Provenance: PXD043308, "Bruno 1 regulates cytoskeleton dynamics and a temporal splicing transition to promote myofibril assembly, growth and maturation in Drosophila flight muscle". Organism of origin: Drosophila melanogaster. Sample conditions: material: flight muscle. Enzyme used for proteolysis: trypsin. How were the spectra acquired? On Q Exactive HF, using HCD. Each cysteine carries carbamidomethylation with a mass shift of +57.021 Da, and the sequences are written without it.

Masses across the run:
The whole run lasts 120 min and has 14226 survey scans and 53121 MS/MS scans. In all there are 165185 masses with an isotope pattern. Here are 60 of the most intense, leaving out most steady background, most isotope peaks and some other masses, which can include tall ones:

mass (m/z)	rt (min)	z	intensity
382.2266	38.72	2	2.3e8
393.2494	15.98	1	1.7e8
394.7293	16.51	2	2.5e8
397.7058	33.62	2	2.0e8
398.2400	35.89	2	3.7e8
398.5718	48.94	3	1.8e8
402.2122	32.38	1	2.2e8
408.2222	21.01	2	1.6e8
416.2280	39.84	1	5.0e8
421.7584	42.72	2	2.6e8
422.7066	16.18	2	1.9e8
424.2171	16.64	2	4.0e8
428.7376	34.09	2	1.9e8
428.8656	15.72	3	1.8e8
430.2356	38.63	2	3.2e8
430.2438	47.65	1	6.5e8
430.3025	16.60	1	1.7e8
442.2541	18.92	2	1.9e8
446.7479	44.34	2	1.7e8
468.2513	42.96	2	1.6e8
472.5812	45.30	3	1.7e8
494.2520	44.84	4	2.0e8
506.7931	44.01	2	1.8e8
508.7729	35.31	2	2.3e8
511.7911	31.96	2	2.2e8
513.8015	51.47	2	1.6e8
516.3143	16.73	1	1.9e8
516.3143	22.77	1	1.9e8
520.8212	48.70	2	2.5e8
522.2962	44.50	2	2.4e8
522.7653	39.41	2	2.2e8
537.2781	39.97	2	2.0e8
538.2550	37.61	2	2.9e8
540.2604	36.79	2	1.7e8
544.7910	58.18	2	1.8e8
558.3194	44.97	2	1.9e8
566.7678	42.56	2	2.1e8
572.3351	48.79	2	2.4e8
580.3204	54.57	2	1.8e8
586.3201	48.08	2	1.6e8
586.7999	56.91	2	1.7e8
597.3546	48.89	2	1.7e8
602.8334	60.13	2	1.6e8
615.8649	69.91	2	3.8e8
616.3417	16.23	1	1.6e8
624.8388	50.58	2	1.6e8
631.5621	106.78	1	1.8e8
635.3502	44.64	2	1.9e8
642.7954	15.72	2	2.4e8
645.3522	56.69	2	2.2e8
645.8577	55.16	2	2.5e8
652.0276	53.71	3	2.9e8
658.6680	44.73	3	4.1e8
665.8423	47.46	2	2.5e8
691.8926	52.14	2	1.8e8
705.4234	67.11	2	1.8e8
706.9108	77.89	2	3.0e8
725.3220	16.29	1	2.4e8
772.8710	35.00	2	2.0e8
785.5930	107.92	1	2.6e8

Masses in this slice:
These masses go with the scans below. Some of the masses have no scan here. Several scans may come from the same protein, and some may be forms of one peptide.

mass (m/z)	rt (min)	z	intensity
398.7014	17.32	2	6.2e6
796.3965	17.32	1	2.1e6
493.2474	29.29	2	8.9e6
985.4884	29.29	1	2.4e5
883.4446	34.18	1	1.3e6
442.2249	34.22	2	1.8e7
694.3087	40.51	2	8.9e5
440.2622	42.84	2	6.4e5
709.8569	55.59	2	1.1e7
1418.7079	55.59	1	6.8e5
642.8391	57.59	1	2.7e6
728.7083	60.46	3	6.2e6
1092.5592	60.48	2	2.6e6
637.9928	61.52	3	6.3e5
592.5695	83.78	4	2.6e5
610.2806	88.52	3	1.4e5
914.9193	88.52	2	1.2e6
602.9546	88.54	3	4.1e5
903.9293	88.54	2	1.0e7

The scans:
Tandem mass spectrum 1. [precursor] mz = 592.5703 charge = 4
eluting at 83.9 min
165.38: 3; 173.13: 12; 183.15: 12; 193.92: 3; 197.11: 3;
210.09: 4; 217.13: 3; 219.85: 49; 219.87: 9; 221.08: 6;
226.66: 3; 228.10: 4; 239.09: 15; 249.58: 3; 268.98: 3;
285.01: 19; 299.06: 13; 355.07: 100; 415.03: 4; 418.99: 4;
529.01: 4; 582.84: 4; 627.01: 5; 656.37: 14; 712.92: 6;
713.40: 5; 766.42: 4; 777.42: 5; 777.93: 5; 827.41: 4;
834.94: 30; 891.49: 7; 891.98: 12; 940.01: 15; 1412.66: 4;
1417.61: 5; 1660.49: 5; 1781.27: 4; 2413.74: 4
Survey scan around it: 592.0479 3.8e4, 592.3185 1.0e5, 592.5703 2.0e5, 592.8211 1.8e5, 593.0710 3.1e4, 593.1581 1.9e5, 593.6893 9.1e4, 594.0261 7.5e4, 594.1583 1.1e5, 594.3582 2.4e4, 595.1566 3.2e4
Interpreted peaks: y9^2+ 582.84, y10^2+ +F 656.37, y11^2+ +L 712.92, y12^2+ +E 777.42, y13^2+ +D 834.94, y14^2+ +L 891.49, y15^2+ +P 940.01, y15^3+ 627.01, b3-H2O 228.10, y12^2+ iso1 777.93
Proposed peptide: ASSLEPLDELFERLPIFHPR isolated at M+1, 90%
Protein: a variant or close relative of Mf5 protein (Mf, Q9VFC7)

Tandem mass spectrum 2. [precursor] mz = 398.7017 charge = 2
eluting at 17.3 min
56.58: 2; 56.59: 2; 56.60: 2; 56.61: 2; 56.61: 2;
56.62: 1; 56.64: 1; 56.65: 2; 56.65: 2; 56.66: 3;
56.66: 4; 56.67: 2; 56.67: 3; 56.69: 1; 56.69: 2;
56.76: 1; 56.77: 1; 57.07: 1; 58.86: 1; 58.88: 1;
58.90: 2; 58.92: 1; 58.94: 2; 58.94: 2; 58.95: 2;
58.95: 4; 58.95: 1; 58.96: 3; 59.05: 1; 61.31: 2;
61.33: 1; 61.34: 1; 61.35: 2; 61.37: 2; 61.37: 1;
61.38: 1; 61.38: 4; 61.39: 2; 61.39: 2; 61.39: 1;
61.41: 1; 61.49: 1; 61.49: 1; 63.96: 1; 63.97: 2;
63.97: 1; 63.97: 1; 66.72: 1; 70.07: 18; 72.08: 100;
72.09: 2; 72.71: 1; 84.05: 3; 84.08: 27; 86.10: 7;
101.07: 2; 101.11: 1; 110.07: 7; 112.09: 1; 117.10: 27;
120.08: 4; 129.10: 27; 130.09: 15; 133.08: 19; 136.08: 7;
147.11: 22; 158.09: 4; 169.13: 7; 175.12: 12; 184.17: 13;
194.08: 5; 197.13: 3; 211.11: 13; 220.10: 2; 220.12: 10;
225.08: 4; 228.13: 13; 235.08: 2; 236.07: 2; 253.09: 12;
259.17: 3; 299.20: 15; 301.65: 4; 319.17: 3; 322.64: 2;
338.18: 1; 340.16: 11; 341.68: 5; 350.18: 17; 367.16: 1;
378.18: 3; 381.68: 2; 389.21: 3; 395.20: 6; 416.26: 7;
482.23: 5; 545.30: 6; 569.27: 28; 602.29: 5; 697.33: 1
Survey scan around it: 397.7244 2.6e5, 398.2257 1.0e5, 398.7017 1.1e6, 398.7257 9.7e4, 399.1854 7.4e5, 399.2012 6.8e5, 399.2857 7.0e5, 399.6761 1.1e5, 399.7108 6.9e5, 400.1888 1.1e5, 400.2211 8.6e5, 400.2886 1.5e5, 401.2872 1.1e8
Interpreted peaks: y1 +R 175.12, y2 +Y 338.18, y3 +G 395.20, y4 +S 482.23, y5 +S 569.27, y6 +Q 697.33, b2 +VQ 228.13, y1-NH3 158.09, y3-NH3 378.18, y6-H2O^2+ 340.16, b2-NH3 211.11, imm(V) 72.08, imm(Q-NH3) 84.05, imm(Q) 101.07, imm(R-NH3) 112.09, imm(Y) 136.08
Proposed peptide: VQSSGYR, 99%
Protein: Mf5 protein (Mf, Q9VFC7)

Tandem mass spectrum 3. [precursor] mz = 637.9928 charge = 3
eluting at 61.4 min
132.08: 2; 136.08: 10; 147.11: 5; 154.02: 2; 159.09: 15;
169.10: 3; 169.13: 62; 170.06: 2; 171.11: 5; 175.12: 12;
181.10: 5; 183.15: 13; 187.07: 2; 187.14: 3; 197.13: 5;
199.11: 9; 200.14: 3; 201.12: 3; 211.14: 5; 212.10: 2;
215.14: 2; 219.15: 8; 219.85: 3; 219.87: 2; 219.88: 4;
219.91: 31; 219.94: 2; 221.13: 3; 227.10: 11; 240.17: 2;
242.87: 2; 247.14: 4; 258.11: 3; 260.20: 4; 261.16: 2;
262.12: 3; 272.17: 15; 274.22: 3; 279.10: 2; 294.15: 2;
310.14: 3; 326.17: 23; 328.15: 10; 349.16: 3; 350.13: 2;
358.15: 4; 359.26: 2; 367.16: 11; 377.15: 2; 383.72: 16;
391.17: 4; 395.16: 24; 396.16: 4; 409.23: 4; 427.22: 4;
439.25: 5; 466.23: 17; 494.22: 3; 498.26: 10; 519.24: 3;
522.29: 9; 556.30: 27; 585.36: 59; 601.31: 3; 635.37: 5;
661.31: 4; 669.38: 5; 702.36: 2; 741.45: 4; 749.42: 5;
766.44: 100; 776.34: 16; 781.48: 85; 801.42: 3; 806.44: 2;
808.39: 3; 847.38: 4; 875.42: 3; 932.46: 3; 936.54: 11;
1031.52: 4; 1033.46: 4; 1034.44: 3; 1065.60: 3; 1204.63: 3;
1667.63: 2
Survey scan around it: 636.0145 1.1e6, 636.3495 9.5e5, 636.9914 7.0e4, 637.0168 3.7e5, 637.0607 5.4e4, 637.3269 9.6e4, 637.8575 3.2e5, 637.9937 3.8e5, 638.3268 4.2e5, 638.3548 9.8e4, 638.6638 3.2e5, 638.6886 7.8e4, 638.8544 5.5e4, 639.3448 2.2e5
Interpreted peaks: y1 +R 175.12, y2 +P 272.17, y3 +H 409.23, y4 +F 556.30, y5 +I 669.38, y6 +P 766.44, y6^2+ 383.72, y8 +GL 936.54, b2 +PT 199.11, b3 +E 328.15, b4 +V 427.22, b5 +A 498.26, b6 +Y 661.31, b7 +D 776.34, b8 +A 847.38, b10 +EG 1033.46, y6-NH3 749.42, b2-H2O 181.10, b3-H2O 310.14, a2 171.11, internal AEG 258.11, internal AYD 350.13, imm(Y) 136.08
Proposed peptide: PTEVAYDAEGLPIFHPR, 99%
Protein: Mf5 protein (Mf, Q9VFC7)

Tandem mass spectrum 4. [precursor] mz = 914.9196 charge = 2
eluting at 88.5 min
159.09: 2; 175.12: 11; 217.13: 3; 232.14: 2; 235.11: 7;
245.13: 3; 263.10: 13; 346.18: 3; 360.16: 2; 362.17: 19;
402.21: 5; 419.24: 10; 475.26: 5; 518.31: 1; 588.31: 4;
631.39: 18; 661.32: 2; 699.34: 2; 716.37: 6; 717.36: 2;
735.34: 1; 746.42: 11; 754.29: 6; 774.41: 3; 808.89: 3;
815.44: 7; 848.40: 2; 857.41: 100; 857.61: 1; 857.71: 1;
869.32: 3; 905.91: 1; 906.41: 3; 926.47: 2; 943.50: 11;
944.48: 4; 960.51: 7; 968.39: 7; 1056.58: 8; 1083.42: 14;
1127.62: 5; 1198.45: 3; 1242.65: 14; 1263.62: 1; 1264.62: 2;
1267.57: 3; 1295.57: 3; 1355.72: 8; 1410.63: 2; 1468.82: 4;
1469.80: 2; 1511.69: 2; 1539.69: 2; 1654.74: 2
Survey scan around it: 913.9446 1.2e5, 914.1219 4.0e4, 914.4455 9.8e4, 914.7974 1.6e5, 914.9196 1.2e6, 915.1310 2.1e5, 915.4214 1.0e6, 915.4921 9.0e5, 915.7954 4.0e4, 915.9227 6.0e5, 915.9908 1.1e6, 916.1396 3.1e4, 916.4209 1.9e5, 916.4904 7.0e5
Interpreted peaks: y1 +R 175.12, y3 +PF 419.24, y4 +V 518.31, y5 +L 631.39, y6 +D 746.42, y8 +VD 960.51, y11^2+ +WWD(na) 735.34, y12^2+ +F 808.89, y13^2+ +P 857.41, b3 +DPF 360.16, b6 +WWD(na) 869.32, b7 +V 968.39, b8 +D 1083.42, b9 +D 1198.45, y3-NH3 402.21, y8-NH3 943.50, y13-H2O^2+ 848.40, parent-H2O^2+ 905.91, parent-NH3^2+ 906.41, internal PF-CO 217.13, internal PF 245.13, internal PFWWD(na) 754.29, imm(W) 159.09
Proposed peptide: DPFWWDVDDLVPFR with a sodium ion in place of a proton (+21.982 Da); the site is not settled, 90%
Protein: Mf5 protein (Mf, Q9VFC7)

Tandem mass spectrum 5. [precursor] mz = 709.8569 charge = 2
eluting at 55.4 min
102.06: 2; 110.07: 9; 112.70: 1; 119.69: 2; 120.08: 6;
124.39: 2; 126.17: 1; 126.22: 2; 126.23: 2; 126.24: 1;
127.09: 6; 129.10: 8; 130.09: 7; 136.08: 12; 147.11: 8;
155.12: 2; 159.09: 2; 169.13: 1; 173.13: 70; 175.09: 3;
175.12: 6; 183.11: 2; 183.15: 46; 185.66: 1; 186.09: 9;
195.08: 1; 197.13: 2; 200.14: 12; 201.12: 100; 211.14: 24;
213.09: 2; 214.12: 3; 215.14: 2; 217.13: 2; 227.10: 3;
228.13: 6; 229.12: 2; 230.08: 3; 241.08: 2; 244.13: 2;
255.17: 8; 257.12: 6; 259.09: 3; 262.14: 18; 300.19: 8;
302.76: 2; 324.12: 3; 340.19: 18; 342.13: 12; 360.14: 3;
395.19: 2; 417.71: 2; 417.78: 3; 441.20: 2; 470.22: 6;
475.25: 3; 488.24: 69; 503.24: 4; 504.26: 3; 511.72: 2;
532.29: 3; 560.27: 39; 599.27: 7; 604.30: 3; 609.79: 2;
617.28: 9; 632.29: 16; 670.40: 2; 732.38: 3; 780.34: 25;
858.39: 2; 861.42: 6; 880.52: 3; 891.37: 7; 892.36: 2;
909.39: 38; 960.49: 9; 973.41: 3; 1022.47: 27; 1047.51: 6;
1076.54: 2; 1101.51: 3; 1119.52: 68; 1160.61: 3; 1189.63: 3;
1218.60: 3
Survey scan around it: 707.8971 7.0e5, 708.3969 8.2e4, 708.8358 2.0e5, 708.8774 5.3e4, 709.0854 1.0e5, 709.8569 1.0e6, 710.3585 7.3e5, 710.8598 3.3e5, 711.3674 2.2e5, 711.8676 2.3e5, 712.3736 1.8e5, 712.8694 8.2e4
Interpreted peaks: y1 +K 147.11, y2 +D 262.14, y4 +PE 488.24, y5 +E 617.28, y6 +Y 780.34, y7 +E 909.39, y8 +L 1022.47, y9 +P 1119.52, y9^2+ 560.27, b2 +SL 201.12, b3 +V 300.19, y1-H2O 129.10, y1-NH3 130.09, y2-H2O 244.13, y4-H2O 470.22, y5-H2O 599.27, y7-H2O 891.37, y7-NH3 892.36, y9-H2O 1101.51, b2-H2O 183.11, a2 173.13, internal VP-CO 169.13, internal PL-CO 183.15, internal VP 197.13, internal PL 211.14, internal EP 227.10, internal PED-H2O 324.12, internal PLE 340.19, internal PED 342.13, internal PLEYE 632.29, imm(E) 102.06, imm(Y) 136.08
Proposed peptide: SLVPLEYEPEDK, 99%
Protein: Mf5 protein (Mf, Q9VFC7)

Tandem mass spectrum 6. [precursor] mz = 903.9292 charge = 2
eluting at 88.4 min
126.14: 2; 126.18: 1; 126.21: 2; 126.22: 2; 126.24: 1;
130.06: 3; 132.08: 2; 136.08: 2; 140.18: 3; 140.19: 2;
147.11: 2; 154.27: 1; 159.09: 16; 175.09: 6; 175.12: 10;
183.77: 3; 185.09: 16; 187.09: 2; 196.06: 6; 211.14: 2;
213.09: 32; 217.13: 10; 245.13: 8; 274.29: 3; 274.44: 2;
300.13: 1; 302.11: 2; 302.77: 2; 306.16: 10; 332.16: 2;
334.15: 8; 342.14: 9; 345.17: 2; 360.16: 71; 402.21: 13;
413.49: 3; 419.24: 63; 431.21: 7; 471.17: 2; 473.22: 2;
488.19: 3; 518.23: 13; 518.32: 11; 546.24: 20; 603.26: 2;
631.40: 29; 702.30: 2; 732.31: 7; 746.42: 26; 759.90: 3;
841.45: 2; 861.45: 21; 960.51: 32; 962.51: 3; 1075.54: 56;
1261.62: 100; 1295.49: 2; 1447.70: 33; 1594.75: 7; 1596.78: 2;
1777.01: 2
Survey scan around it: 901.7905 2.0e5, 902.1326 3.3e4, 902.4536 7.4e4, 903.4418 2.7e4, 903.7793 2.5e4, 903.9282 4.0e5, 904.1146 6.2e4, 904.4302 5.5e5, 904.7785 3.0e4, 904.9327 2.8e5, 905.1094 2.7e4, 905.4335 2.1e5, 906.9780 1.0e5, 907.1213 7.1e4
Relative to scan 4, the neutral mass is about 21.98 Da lighter. The peaks in common include scan 4's b3, y1, y3, y4, y5, y6 and y8.
Interpreted peaks: y1 +R 175.12, y3 +PF 419.24, y4 +V 518.32, y5 +L 631.40, y6 +D 746.42, y7 +D 861.45, y8 +V 960.51, y9 +D 1075.54, y10 +W 1261.62, y11 +W 1447.70, y12 +F 1594.75, b2 +DP 213.09, b3 +F 360.16, b4 +W 546.24, b5 +W 732.31, y3-NH3 402.21, b3-H2O 342.14, a2 185.09, a3 332.16, internal PF-CO 217.13, internal PF 245.13, internal WD 302.11, internal FW-CO 306.16, internal FW 334.15, internal PFW 431.21, internal WWD 488.19, imm(W) 159.09
Proposed peptide: DPFWWDVDDLVPFR, 99%
Protein: Mf5 protein (Mf, Q9VFC7)

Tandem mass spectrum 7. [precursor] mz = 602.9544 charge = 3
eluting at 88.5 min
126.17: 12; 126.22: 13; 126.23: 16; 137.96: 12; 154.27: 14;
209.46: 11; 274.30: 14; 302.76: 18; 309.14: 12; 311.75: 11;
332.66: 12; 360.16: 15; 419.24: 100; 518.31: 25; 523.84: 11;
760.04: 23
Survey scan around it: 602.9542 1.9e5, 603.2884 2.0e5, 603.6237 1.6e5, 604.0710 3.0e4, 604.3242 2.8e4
Same neutral mass as scan 6, in a different charge state and at about the same time. Recurring here: that scan's b3, y3 and y4.
Interpreted peaks: y3 +PFR 419.24, y4 +V 518.31, b3 +DPF 360.16
Proposed peptide: DPFWWDVDDLVPFR, 60%
Protein: Mf5 protein (Mf, Q9VFC7), if the peptide is right

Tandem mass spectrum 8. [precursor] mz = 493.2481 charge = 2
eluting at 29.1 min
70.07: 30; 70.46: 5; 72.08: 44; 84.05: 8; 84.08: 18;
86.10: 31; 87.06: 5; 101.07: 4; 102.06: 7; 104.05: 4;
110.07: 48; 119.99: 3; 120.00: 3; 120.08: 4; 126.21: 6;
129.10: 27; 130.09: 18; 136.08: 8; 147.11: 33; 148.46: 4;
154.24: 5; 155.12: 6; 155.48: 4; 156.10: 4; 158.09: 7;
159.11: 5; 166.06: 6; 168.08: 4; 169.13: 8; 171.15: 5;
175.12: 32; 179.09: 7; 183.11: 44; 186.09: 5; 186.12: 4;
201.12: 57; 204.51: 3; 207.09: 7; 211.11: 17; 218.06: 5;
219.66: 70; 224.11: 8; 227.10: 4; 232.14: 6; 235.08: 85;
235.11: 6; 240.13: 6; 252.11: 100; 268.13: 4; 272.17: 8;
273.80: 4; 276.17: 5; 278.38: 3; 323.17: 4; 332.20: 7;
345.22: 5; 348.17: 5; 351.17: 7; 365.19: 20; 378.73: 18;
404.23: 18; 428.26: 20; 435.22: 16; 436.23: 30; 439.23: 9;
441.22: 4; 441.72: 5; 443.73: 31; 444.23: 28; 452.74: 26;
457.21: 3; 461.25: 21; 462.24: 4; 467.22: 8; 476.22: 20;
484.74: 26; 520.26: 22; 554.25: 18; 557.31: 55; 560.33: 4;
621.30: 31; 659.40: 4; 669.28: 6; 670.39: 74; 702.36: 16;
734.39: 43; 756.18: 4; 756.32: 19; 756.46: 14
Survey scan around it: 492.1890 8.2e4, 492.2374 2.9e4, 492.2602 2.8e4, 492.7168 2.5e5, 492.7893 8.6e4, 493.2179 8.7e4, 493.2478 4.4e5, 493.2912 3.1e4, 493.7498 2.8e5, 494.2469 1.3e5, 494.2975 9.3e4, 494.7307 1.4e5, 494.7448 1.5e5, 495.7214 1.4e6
Interpreted peaks: y1 +R 175.12, y2 +G 232.14, y3 +I 345.22, y5 +EM(ox) 621.30, y6 +L 734.39, y7^2+ +H 436.23, b2 +NH 252.11, b3 +L 365.19, y1-NH3 158.09, y4-CH4SO 428.26, y5-CH4SO 557.31, y6-CH4SO 670.39, y7-CH4SO^2+ 404.23, b2-NH3 235.08, b3-NH3 348.17, b4-H2O 476.22, a1 87.06, a2 224.11, parent-CH4SO^2+ 461.25, parent-NH3^2+ 484.74, imm(E-H2O) 84.05, imm(L/I) 86.10, imm(E) 102.06, imm(M) 104.05, imm(H) 110.07
Proposed peptide: NHLEM(ox)IGR, 99%
Protein: Mf5 protein (Mf, Q9VFC7)
Another precursor seems to contribute: EVSDDYTR, charge 2, m/z 492.72; its peaks: y2 276.17, y3 439.23, y4 554.25, y5 669.28, y6 756.32

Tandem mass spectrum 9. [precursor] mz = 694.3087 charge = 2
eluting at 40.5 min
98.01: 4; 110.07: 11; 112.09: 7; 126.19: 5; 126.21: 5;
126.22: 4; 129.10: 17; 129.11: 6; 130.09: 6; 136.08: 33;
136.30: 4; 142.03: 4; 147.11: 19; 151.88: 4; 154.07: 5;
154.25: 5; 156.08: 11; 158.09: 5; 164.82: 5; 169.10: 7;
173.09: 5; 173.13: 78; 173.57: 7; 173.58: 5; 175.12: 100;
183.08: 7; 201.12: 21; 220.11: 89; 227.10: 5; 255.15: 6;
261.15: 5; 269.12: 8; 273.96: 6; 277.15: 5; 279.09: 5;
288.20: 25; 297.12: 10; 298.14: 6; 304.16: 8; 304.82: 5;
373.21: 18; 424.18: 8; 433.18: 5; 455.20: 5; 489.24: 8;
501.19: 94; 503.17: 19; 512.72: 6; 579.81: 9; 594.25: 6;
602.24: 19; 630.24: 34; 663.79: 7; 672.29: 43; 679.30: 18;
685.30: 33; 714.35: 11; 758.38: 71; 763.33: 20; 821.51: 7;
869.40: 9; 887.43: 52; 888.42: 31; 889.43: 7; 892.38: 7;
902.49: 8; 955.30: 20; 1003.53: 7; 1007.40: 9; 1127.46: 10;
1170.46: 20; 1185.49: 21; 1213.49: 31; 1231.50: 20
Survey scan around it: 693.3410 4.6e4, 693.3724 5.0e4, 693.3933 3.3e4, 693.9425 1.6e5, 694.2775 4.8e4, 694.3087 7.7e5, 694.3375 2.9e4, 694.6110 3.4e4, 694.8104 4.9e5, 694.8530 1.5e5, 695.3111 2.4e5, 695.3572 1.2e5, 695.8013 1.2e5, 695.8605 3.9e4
Interpreted peaks: y1 +R 175.12, y2 +E 304.16, y4 +AN 489.24, y7 +PAT 758.38, y8 +E 887.43, y9^2+ +D(na) 512.72, y10^2+ +Y 594.25, b2 +SI 201.12, b4 +YD(na) 501.19, b5 +E 630.24, b11 1213.49, y1-NH3 158.09, y8-H2O 869.40, y9-NH3 1007.40, y10-NH3 1170.46, a2 173.13, a5 602.24, parent-H2O^2+ 685.30, internal PA 169.10, internal AT 173.09, internal EP 227.10, imm(R-NH3) 112.09, imm(R) 129.11, imm(Y) 136.08
Proposed peptide: SIYDEPATANER and a sodium ion in place of a proton (+21.982 Da), position not fixed by the fragments, 90%
Protein: Mf5 protein (Mf, Q9VFC7)

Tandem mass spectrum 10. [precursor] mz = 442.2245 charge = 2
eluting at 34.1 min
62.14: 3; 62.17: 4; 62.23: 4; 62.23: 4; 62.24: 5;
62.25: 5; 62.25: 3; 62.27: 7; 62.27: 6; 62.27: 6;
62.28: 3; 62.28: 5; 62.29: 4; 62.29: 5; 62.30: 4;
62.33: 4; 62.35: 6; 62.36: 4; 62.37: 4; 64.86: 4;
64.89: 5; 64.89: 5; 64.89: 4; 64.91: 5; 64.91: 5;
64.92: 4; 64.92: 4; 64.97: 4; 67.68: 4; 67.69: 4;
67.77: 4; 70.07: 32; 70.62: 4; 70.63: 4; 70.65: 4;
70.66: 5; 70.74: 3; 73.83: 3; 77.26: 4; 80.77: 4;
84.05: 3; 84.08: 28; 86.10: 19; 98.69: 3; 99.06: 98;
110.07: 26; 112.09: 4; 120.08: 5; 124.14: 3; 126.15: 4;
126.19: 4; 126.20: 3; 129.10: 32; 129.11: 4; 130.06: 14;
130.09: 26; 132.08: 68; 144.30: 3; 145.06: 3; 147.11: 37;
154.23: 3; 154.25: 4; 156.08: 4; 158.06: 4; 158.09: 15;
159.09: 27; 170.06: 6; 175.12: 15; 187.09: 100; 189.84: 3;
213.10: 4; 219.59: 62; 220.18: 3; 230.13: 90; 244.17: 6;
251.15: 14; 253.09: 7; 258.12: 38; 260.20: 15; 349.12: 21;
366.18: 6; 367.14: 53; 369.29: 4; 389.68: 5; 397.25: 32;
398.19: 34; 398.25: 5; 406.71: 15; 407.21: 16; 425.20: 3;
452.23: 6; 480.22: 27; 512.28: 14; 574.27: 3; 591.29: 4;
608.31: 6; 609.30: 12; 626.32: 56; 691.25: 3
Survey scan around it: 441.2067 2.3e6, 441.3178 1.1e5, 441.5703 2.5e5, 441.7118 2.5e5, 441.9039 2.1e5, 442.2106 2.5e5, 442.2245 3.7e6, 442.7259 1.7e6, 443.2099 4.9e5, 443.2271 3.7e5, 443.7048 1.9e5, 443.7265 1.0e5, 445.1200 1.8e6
Interpreted peaks: y1 +K 147.11, y2 +L 260.20, y3 +H 397.25, y4 +D 512.28, y5 +N 626.32, y6^2+ +W 406.71, b2 +AW 258.12, y1-H2O 129.10, y1-NH3 130.09, y5-H2O 608.31, y5-NH3 609.30, y6-NH3^2+ 398.19, a2 230.13, internal DHL 366.18, internal NDH 367.14, internal NDHL 480.22, imm(K-NH3) 84.08, imm(L/I) 86.10, imm(H) 110.07, imm(W) 159.09, y6^2+ iso1 407.21
Proposed peptide: AWNDHLK, 99%
Protein: Mf5 protein (Mf, Q9VFC7)

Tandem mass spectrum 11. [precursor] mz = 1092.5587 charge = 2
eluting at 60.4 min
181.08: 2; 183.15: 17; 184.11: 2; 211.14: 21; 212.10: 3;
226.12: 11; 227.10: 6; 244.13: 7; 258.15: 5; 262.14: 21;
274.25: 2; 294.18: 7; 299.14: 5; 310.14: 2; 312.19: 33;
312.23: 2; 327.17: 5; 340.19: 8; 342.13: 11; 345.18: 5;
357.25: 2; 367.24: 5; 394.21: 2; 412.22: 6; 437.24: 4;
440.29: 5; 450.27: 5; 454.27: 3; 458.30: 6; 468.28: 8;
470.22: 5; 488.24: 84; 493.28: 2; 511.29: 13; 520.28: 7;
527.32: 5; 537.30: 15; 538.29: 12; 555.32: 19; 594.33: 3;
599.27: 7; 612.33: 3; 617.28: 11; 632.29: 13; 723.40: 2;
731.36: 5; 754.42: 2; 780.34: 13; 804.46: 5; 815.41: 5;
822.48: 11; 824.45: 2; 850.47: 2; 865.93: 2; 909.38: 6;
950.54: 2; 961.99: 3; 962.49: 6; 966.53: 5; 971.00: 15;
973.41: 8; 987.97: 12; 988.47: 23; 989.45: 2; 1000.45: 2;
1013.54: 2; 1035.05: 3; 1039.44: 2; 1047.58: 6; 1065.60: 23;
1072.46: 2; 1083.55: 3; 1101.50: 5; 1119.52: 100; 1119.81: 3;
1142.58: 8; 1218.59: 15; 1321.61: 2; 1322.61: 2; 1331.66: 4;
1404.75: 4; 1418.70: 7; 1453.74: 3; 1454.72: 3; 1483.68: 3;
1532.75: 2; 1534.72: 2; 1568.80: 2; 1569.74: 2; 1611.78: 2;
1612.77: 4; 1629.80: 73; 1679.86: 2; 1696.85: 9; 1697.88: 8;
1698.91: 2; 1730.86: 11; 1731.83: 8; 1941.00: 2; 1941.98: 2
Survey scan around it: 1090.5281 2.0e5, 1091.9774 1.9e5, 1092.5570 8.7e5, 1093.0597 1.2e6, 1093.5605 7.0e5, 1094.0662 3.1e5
Relative to scan 5, the neutral mass is about 765.40 Da heavier. Shared peaks include that scan's y2, y4, y5, y6, y7 and y9. Moved by the same mass: scan 5's b2 to 966.53 (b9 here), b3 to 1065.60 (b10 here).
Interpreted peaks: y2 +DK 262.14, y4 +PE 488.24, y5 +E 617.28, y6 +Y 780.34, y7 +E 909.38, y9 +PL 1119.52, y10 +V 1218.59, y11 +L 1331.66, y12 +S 1418.70, y13 +N 1532.75, y14 +P 1629.80, y14^2+ 815.41, y15 +T 1730.86, y15^2+ 865.93, y17 +PL 1941.00, y17^2+ 971.00, y18^2+ +K 1035.05, b2 +DK 244.13, b4 +PL 454.27, b5 +T 555.32, b9 966.53, b10 +V 1065.60, b17^2+ 961.99, y4-H2O 470.22, y5-H2O 599.27, y9-H2O 1101.50, y14-H2O 1611.78, y14-NH3 1612.77, y17-NH3^2+ 962.49, b2-H2O 226.12, b2-NH3 227.10, b4-NH3 437.24, b5-H2O 537.30, b5-NH3 538.29, b10-H2O 1047.58, b15-NH3 1679.86, a5 527.32, parent-H2O^2+ 1083.55, internal PL-CO 183.15, internal PN-CO 184.11, internal PL 211.14, internal PN 212.10, internal PLT-H2O 294.18, internal PNS 299.14, internal PLT 312.19, internal PLE 340.19, internal PED 342.13, internal PNSL 412.22, internal KPLT 440.29, internal PNSLV 511.29, internal PLEYE 632.29
Proposed peptide: DKPLTPNSLVPLEYEPEDK, 99%
Protein: Mf5 protein (Mf, Q9VFC7)

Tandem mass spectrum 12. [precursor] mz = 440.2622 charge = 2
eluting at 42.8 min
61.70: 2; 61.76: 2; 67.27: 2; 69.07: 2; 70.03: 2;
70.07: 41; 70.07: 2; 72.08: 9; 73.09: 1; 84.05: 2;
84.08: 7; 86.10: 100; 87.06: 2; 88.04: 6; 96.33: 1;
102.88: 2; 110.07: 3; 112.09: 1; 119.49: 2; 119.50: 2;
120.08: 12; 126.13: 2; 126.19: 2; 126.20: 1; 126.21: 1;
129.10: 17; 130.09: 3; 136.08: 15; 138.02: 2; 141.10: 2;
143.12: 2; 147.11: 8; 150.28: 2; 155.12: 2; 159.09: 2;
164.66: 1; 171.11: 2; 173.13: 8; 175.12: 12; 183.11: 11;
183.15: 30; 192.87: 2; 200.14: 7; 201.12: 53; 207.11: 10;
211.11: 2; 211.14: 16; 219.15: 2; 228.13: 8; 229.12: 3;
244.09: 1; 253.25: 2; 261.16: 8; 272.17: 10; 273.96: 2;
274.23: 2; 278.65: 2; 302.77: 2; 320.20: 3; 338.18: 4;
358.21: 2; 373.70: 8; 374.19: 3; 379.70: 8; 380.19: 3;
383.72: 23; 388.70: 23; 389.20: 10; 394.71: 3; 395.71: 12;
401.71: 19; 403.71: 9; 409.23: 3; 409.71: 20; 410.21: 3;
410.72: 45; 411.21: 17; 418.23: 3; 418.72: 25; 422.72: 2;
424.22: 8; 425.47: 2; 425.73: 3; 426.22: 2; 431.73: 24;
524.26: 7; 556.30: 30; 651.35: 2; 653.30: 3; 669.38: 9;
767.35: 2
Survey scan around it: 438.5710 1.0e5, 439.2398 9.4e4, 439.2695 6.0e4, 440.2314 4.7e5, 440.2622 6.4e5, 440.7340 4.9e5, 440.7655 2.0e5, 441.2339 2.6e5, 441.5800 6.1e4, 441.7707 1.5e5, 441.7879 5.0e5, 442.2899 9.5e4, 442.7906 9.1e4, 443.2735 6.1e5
Against scan 3, this peptide measures about 1032.45 Da lighter. Shared peaks include scan 3's y1, y2, y3, y4, y5 and y6^2+.
Interpreted peaks: y1 +R 175.12, y2 +P 272.17, y3 +H 409.23, y4 +F 556.30, y4^2+ 278.65, y5 +I 669.38, y6^2+ +P 383.72, b2 +LP 211.14, a2 183.15, internal PIF 358.21, imm(P) 70.07, imm(L/I) 86.10, imm(H) 110.07, imm(R-NH3) 112.09, imm(F) 120.08
Proposed peptide: LPIFHPR, 99%
Protein: Mf5 protein (Mf, Q9VFC7)

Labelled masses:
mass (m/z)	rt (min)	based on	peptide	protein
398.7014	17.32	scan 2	VQSSGYR	Mf5 protein (Q9VFC7)
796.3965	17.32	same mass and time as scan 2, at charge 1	VQSSGYR	Mf5 protein (Q9VFC7)
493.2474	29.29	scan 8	NHLEM(ox)IGR	Mf5 protein (Q9VFC7)
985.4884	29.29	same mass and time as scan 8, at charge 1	NHLEM(ox)IGR	Mf5 protein (Q9VFC7)
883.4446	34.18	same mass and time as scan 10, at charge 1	AWNDHLK	Mf5 protein (Q9VFC7)
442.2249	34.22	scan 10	AWNDHLK	Mf5 protein (Q9VFC7)
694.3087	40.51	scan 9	SIYDEPATANER with a sodium ion in place of a proton (+21.982 Da) (unlocalised)	Mf5 protein (Q9VFC7)
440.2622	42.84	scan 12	LPIFHPR	Mf5 protein (Q9VFC7)
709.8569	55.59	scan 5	SLVPLEYEPEDK	Mf5 protein (Q9VFC7)
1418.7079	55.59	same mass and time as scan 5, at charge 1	SLVPLEYEPEDK	Mf5 protein (Q9VFC7)
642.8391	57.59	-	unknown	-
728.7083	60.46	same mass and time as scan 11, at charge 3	DKPLTPNSLVPLEYEPEDK	Mf5 protein (Q9VFC7)
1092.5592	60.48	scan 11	DKPLTPNSLVPLEYEPEDK	Mf5 protein (Q9VFC7)
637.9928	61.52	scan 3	PTEVAYDAEGLPIFHPR	Mf5 protein (Q9VFC7)
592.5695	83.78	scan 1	ASSLEPLDELFERLPIFHPR isolated at M+1	a variant or close relative of Mf5 protein (Q9VFC7)
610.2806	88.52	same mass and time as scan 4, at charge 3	DPFWWDVDDLVPFR with a sodium ion in place of a proton (+21.982 Da) (unlocalised)	Mf5 protein (Q9VFC7)
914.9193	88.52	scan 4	DPFWWDVDDLVPFR + a sodium ion in place of a proton (+21.982 Da) (site open)	Mf5 protein (Q9VFC7)
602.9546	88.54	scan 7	DPFWWDVDDLVPFR (uncertain)	Mf5 protein (Q9VFC7), if the peptide is right
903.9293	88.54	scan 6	DPFWWDVDDLVPFR	Mf5 protein (Q9VFC7)

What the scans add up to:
- Scans 1, 2, 3, 4, 5, 6, 8, 9, 10, 11 and 12: 10 peptides of Mf5 protein (Mf, Q9VFC7) or of its close relatives. Scan 7 may belong here too.